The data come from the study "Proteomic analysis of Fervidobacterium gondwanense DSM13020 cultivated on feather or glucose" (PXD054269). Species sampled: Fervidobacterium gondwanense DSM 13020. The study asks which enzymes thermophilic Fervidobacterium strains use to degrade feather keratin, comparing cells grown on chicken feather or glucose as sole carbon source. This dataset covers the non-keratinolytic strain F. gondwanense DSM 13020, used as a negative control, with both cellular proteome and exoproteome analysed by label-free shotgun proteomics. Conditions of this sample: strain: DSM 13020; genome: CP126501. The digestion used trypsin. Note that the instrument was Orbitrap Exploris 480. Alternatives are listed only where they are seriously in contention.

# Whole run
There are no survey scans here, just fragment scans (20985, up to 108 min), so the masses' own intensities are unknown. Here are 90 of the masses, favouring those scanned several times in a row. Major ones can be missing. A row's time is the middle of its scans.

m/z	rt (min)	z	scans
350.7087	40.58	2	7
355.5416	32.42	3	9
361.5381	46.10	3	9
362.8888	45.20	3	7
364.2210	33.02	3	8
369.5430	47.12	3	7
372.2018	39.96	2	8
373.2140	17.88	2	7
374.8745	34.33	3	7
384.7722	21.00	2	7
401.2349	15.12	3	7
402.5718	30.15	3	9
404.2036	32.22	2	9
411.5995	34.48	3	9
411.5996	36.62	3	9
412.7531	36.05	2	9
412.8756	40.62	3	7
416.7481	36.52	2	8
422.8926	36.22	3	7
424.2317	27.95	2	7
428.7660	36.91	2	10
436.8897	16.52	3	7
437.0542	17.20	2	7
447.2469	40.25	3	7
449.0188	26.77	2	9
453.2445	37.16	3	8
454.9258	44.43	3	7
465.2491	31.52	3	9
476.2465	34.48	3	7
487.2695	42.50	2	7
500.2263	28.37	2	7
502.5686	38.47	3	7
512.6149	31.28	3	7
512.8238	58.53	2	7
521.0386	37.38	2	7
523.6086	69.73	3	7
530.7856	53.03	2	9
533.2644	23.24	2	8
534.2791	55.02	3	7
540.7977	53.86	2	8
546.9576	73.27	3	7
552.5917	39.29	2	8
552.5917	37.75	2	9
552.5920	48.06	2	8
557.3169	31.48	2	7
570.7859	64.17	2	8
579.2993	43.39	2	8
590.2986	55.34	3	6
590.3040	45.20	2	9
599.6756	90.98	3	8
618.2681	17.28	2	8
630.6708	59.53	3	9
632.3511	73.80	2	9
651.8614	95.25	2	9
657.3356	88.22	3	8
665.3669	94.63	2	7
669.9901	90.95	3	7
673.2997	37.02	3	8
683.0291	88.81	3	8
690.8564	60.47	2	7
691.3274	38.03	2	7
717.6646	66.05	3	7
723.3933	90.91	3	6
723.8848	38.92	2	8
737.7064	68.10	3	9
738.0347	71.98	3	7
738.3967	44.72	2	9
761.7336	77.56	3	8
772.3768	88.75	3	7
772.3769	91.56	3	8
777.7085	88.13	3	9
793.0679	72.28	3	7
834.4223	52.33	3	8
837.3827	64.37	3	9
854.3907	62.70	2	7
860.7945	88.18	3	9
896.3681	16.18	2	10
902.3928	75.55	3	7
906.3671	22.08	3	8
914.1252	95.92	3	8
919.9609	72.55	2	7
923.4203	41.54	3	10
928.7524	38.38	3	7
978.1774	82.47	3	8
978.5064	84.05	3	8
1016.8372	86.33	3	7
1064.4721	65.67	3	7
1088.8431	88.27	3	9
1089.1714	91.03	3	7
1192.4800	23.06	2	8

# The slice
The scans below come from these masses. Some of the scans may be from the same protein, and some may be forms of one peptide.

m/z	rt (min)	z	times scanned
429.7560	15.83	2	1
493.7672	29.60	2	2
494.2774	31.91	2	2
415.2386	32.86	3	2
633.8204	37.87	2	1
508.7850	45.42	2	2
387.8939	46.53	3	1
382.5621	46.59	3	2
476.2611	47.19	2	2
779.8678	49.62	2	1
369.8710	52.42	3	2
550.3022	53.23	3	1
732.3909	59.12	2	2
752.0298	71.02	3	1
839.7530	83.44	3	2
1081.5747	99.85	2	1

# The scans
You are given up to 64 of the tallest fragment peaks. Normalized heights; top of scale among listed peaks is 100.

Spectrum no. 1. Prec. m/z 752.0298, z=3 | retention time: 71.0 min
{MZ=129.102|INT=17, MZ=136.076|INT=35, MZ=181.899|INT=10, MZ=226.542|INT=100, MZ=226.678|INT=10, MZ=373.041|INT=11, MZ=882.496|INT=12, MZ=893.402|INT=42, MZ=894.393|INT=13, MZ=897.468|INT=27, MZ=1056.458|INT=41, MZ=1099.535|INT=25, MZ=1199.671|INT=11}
Putative peptide: KSPEILNDMAVYGDQMSEVK
Reliability: 60%
Lower-ranked matches: none close
Source protein: PmbA protein (SAMN02745226_00398, A0A1M7S0E7), if the peptide is right
What each peak is: 893.402 = y8 | 1056.458 = y9 | 897.468 = b8 | 1099.535 = b10 | 129.102 = y1-H2O | 136.076 = Y immonium

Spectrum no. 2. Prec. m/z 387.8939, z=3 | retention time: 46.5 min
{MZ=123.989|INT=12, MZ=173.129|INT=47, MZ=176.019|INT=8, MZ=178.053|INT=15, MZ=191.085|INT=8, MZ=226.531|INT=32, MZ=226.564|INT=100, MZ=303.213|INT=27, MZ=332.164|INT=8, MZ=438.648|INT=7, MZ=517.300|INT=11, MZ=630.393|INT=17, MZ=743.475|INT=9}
Putative peptide: TVM[+15.9949]AILVDKR
Reliability: 90%
Lower-ranked matches: none close
Source protein: Iron-only hydrogenase system regulator (SAMN02745226_00758, A0A1M7SCU5)
What each peak is: 303.213 = y2 | 517.300 = y4 | 630.393 = y5 | 743.475 = y6 | 173.129 = a2 | 332.164 = internal M[+15.9949]AI

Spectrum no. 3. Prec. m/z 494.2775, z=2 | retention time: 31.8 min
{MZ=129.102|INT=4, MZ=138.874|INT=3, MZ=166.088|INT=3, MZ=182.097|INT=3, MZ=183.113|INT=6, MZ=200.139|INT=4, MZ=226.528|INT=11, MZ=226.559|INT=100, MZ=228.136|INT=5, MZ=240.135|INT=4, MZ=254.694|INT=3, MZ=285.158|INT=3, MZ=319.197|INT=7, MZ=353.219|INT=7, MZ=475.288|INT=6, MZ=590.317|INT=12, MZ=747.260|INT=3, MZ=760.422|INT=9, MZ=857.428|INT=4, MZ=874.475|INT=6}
Putative peptide: LNGIDGVTAK
Reliability: 99%
Lower-ranked matches: none close
Source protein: Iron-only hydrogenase system regulator (SAMN02745226_00758, A0A1M7SCU5)
What each peak is: 319.197 = y3 | 475.288 = y5 | 590.317 = y6 | 760.422 = y8 | 874.475 = y9 | 228.136 = b2 | 285.158 = b3 | 129.102 = y1-H2O | 857.428 = y9-NH3 | 200.139 = a2

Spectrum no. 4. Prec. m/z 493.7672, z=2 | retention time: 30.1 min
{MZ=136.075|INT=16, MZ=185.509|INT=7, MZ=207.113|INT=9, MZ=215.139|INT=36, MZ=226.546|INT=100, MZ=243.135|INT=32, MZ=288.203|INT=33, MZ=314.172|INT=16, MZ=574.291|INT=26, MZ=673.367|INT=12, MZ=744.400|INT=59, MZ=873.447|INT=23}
Putative peptide: IEAVGNDLR
Reliability: 99%
Lower-ranked matches: none close
Source protein: PmbA protein (SAMN02745226_00398, A0A1M7S0E7)
What each peak is: 288.203 = y2 | 574.291 = y5 | 673.367 = y6 | 744.400 = y7 | 873.447 = y8 | 243.135 = b2 | 314.172 = b3 | 215.139 = a2

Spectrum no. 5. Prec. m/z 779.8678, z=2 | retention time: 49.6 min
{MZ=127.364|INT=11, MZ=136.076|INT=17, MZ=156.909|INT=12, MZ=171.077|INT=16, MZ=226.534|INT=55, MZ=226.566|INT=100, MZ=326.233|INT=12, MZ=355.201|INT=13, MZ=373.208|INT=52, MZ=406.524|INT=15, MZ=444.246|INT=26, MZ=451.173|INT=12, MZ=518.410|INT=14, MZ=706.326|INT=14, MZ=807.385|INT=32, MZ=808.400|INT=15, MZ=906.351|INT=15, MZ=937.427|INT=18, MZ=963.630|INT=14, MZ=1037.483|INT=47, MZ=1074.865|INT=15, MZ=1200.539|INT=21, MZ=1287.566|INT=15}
Putative peptide: LGTSYTETFDAPEK
Reliability: 90%
Lower-ranked matches: none close
Source protein: PmbA protein (SAMN02745226_00398, A0A1M7S0E7)
What each peak is: 373.208 = y3 | 444.246 = y4 | 807.385 = y7 | 1037.483 = y9 | 1200.539 = y10 | 1287.566 = y11 | 355.201 = y3-H2O | 136.076 = Y immonium

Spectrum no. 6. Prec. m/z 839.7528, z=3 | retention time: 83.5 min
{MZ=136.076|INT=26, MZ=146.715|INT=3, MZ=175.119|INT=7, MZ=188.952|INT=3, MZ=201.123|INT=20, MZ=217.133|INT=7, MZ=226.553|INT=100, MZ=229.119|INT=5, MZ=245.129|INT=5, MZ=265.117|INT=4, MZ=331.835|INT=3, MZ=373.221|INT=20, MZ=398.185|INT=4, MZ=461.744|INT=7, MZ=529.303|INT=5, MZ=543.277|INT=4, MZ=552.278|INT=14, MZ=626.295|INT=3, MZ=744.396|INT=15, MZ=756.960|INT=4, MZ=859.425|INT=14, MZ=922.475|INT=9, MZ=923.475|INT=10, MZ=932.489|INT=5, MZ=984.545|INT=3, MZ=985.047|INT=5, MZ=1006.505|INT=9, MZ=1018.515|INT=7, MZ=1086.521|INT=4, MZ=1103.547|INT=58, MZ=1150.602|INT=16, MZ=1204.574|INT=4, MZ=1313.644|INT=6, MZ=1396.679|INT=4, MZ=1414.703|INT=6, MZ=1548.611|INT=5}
Putative peptide: DLPYHPLSINYTPFDSQGVPTR
Reliability: 99%
Lower-ranked matches: none close
Source protein: PmbA protein (SAMN02745226_00398, A0A1M7S0E7)
What each peak is: 175.119 = y1 | 373.221 = y3 | 529.303 = y5 | 744.396 = y7 | 859.425 = y8 | 1006.505 = y9 | 1103.547 = y10 | 552.278 = y10++ | 1204.574 = y11 | 229.119 = b2 | 626.295 = b5 | 923.475 = b8 | 1150.602 = b10 | 1313.644 = b11 | 1414.703 = b12 | 1086.521 = y10-NH3 | 543.277 = y10-H2O++ | 1018.515 = b9-H2O | 1396.679 = b12-H2O | 201.123 = a2 | 217.133 = internal PF-CO | 245.129 = internal PF | 265.117 = internal YT | 398.185 = internal PYH | 136.076 = Y immonium

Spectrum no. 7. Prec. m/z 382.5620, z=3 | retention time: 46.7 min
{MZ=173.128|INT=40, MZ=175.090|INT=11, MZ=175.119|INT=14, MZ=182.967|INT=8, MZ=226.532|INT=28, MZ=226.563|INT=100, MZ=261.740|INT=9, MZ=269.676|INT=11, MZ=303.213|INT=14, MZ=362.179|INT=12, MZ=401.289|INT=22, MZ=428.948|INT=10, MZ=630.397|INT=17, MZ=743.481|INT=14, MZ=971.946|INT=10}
Relative to scan 2, the neutral mass is about 16.00 Da lighter. Recurring here: that scan's y2, y5 and y6.
Putative peptide: TVMAILVDKR
Reliability: 90%
Lower-ranked matches: none close
Source protein: Iron-only hydrogenase system regulator (SAMN02745226_00758, A0A1M7SCU5)
What each peak is: 175.119 = y1 | 303.213 = y2 | 630.397 = y5 | 743.481 = y6 | 173.128 = a2

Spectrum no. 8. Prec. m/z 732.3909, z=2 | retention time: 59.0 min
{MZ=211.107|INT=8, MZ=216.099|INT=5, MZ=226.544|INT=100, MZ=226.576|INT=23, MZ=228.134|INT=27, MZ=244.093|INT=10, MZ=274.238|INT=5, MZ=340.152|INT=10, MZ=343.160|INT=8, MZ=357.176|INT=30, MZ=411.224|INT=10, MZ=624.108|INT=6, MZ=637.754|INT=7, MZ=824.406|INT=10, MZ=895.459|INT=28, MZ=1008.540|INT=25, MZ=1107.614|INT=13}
Putative peptide: LNEVIASENFTVK
Reliability: 90%
Lower-ranked matches: none close
Source protein: PmbA protein (SAMN02745226_00398, A0A1M7S0E7)
What each peak is: 824.406 = y7 | 895.459 = y8 | 1008.540 = y9 | 1107.614 = y10 | 228.134 = b2 | 357.176 = b3 | 211.107 = b2-NH3 | 340.152 = b3-NH3 | 216.099 = internal NE-CO | 244.093 = internal NE | 343.160 = internal NEV

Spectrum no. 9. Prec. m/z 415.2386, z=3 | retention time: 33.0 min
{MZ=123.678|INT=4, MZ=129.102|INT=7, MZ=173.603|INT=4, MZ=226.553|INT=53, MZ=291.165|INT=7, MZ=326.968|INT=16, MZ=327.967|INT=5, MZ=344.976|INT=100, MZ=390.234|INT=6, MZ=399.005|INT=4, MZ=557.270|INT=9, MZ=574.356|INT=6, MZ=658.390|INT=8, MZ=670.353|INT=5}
Putative peptide: AREEALALVGSK
Reliability: 90%
Lower-ranked matches: none close
Source protein: PmbA protein (SAMN02745226_00398, A0A1M7S0E7)
What each peak is: 291.165 = y3 | 390.234 = y4 | 574.356 = y6 | 557.270 = b5 | 670.353 = b6 | 129.102 = y1-H2O

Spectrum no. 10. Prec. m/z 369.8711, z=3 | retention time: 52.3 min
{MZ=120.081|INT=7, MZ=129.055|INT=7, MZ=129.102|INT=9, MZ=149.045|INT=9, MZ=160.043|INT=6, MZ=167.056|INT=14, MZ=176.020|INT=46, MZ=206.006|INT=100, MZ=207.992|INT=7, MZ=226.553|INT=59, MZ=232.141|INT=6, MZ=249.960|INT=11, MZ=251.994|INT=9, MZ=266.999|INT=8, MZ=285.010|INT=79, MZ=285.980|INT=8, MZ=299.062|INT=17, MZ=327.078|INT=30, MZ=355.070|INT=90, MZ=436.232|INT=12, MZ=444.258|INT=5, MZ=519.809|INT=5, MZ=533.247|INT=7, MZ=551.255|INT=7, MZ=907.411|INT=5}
Putative peptide: not identified

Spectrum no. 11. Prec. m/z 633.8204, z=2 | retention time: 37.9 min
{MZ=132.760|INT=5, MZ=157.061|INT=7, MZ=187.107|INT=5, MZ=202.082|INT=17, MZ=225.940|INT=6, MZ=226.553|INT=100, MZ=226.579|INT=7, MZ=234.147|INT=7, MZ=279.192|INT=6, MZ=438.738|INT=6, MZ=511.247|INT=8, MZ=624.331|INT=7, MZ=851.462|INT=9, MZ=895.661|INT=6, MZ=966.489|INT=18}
Putative peptide: NSVDVQINYSK
Reliability: 99%
Lower-ranked matches: none close
Source protein: PmbA protein (SAMN02745226_00398, A0A1M7S0E7)
What each peak is: 234.147 = y2 | 511.247 = y4 | 624.331 = y5 | 851.462 = y7 | 966.489 = y8 | 202.082 = b2

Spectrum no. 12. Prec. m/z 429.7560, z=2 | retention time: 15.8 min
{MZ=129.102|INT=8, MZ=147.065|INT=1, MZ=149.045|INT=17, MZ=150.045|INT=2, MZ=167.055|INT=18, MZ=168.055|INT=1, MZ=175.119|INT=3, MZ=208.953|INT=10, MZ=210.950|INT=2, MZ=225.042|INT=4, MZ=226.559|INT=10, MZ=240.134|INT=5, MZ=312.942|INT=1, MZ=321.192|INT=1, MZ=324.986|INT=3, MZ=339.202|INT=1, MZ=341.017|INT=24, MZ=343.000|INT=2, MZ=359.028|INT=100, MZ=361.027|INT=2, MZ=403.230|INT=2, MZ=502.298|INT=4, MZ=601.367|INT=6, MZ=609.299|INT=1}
Putative peptide: EKVVIDR
Reliability: 85%
Lower-ranked matches: none close
Source protein: PmbA protein (SAMN02745226_00398, A0A1M7S0E7)
What each peak is: 175.119 = y1 | 403.230 = y3 | 502.298 = y4 | 601.367 = y5 | 240.134 = b2-H2O | 339.202 = b3-H2O

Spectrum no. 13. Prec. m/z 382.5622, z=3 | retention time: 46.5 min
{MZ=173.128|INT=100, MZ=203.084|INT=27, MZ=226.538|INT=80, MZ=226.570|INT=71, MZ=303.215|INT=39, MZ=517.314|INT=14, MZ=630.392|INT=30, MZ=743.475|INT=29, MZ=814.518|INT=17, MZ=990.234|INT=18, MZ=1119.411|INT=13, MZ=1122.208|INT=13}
The same precursor as scan 7 and at about the same time. Recurring here: scan 7's y2, y5 and y6.
Putative peptide: TVMAILVDKR
Reliability: 99%
Lower-ranked matches: none close
Source protein: Iron-only hydrogenase system regulator (SAMN02745226_00758, A0A1M7SCU5)
What each peak is: 303.215 = y2 | 517.314 = y4 | 630.392 = y5 | 743.475 = y6 | 814.518 = y7 | 173.128 = a2 | 203.084 = internal MA

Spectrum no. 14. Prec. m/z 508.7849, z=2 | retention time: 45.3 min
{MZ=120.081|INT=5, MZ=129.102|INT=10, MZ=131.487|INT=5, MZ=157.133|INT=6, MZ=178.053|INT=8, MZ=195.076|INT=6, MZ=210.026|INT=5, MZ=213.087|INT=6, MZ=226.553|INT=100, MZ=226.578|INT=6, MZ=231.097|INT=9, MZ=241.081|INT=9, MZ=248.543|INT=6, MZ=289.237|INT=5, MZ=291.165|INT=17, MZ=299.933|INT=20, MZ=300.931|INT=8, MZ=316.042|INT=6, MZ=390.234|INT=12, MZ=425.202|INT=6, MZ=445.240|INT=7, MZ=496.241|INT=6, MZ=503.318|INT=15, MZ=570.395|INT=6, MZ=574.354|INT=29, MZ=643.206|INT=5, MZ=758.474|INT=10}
Relative to scan 9, the neutral mass is about 227.14 Da lighter. Recurring here: that scan's y3, y4 and y6.
Putative peptide: EEALALVGSK
Reliability: 99%
Lower-ranked matches: none close
Source protein: PmbA protein (SAMN02745226_00398, A0A1M7S0E7)
What each peak is: 291.165 = y3 | 390.234 = y4 | 503.318 = y5 | 574.354 = y6 | 758.474 = y8 | 129.102 = y1-H2O | 241.081 = b2-H2O | 425.202 = b4-H2O | 496.241 = b5-H2O | 231.097 = a2

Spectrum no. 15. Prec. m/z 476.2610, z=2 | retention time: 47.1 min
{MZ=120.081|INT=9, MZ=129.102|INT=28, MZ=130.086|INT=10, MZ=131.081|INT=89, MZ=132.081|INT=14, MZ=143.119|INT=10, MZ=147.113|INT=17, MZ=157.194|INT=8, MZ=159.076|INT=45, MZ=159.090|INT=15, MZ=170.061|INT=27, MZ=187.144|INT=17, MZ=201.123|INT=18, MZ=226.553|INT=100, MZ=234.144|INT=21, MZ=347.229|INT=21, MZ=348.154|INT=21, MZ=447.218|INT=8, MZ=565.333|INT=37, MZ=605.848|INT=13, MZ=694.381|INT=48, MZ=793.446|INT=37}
Putative peptide: SAVEFALSK
Reliability: 99%
Lower-ranked matches: none close
Source protein: PmbA protein (SAMN02745226_00398, A0A1M7S0E7)
What each peak is: 147.113 = y1 | 234.144 = y2 | 347.229 = y3 | 565.333 = y5 | 694.381 = y6 | 793.446 = y7 | 159.076 = b2 | 129.102 = y1-H2O | 130.086 = y1-NH3 | 201.123 = y4-NH3++ | 131.081 = a2 | 348.154 = internal EFA | 120.081 = F immonium

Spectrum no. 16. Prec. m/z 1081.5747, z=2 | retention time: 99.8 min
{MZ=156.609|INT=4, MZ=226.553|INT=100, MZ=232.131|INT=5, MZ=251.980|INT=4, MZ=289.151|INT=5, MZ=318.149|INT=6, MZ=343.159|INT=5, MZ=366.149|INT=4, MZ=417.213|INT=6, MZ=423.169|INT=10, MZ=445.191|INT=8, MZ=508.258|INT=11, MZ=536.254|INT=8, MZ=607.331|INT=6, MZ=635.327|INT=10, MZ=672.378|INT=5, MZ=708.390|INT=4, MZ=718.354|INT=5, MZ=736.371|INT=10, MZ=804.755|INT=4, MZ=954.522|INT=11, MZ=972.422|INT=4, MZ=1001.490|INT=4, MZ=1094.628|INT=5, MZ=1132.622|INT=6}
Putative peptide: AFM[+15.9949]GIVTPSVLISELDIAGNV
Reliability: 90%
Lower-ranked matches: none close
Source protein: PmbA protein (SAMN02745226_00398, A0A1M7S0E7)
What each peak is: 232.131 = y2 | 289.151 = y3 | 366.149 = b3 | 423.169 = b4 | 536.254 = b5 | 635.327 = b6 | 736.371 = b7 | 1132.622 = b11 | 343.159 = y4-NH3 | 672.378 = b7-CH4SO | 718.354 = b7-H2O | 508.258 = a5 | 607.331 = a6 | 318.149 = internal M[+15.9949]GI | 445.191 = internal SELD

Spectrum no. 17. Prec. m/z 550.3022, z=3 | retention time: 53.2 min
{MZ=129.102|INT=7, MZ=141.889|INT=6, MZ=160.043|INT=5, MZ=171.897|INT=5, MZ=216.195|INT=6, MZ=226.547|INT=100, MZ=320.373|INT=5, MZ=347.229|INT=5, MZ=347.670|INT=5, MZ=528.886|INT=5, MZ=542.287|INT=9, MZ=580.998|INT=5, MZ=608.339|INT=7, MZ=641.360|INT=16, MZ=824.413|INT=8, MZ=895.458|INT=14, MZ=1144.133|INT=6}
Against scan 8, this peptide measures about 185.12 Da heavier. Recurring here: scan 8's y7 and y8. Shifted by that mass: scan 8's b3 to 542.287 (b5 here).
Putative peptide: GKLNEVIASENFTVK
Reliability: 90%
Lower-ranked matches: none close
Source protein: PmbA protein (SAMN02745226_00398, A0A1M7S0E7)
What each peak is: 347.229 = y3 | 608.339 = y5 | 824.413 = y7 | 895.458 = y8 | 542.287 = b5 | 641.360 = b6 | 129.102 = y1-H2O

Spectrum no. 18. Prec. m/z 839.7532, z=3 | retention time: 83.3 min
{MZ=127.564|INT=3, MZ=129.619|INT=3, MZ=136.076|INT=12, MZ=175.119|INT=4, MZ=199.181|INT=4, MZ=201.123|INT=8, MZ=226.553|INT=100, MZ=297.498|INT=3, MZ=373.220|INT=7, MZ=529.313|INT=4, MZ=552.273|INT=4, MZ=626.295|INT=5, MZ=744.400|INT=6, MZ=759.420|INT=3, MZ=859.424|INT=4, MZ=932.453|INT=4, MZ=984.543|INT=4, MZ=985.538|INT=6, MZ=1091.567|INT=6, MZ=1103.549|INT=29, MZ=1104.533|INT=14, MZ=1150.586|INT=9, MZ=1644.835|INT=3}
The same precursor as scan 6 and at about the same time. Shared peaks include scan 6's b10, y1, y3, y5, y7, y8, y10 and y10++.
Putative peptide: DLPYHPLSINYTPFDSQGVPTR
Reliability: 90%
Lower-ranked matches: none close
Source protein: PmbA protein (SAMN02745226_00398, A0A1M7S0E7)
What each peak is: 175.119 = y1 | 373.220 = y3 | 529.313 = y5 | 744.400 = y7 | 859.424 = y8 | 1103.549 = y10 | 552.273 = y10++ | 626.295 = b5 | 1150.586 = b10 | 201.123 = a2 | 136.076 = Y immonium

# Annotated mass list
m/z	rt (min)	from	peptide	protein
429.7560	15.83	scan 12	EKVVIDR	PmbA protein (A0A1M7S0E7)
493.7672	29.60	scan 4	IEAVGNDLR	PmbA protein (A0A1M7S0E7)
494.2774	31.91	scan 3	LNGIDGVTAK	Iron-only hydrogenase system regulator (A0A1M7SCU5)
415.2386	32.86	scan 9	AREEALALVGSK	PmbA protein (A0A1M7S0E7)
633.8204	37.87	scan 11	NSVDVQINYSK	PmbA protein (A0A1M7S0E7)
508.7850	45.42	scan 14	EEALALVGSK	PmbA protein (A0A1M7S0E7)
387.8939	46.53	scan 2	TVM[+15.9949]AILVDKR	Iron-only hydrogenase system regulator (A0A1M7SCU5)
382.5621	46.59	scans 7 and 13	TVMAILVDKR	Iron-only hydrogenase system regulator (A0A1M7SCU5)
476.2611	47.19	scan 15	SAVEFALSK	PmbA protein (A0A1M7S0E7)
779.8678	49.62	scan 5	LGTSYTETFDAPEK	PmbA protein (A0A1M7S0E7)
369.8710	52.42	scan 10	unlabelled	-
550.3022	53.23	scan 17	GKLNEVIASENFTVK	PmbA protein (A0A1M7S0E7)
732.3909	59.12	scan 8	LNEVIASENFTVK	PmbA protein (A0A1M7S0E7)
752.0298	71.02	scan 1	KSPEILNDMAVYGDQMSEVK (uncertain)	PmbA protein (A0A1M7S0E7), if the peptide is right
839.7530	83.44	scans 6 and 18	DLPYHPLSINYTPFDSQGVPTR	PmbA protein (A0A1M7S0E7)
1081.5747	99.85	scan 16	AFM[+15.9949]GIVTPSVLISELDIAGNV	PmbA protein (A0A1M7S0E7)

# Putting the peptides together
- Scans 2, 3, 7 and 13: 2 peptides of Iron-only hydrogenase system regulator (SAMN02745226_00758, A0A1M7SCU5). These scans cover residues 9-18 and 74-83 of its 89 residues.
- Scans 4, 5, 6, 8, 9, 11, 12, 14, 15, 16, 17 and 18: 11 peptides of PmbA protein (SAMN02745226_00398, A0A1M7S0E7). These scans cover residues 17-27, 61-74, 182-190, 204-215, 256-299 and 406-435 of its 435 residues. Scan 1 may belong here too.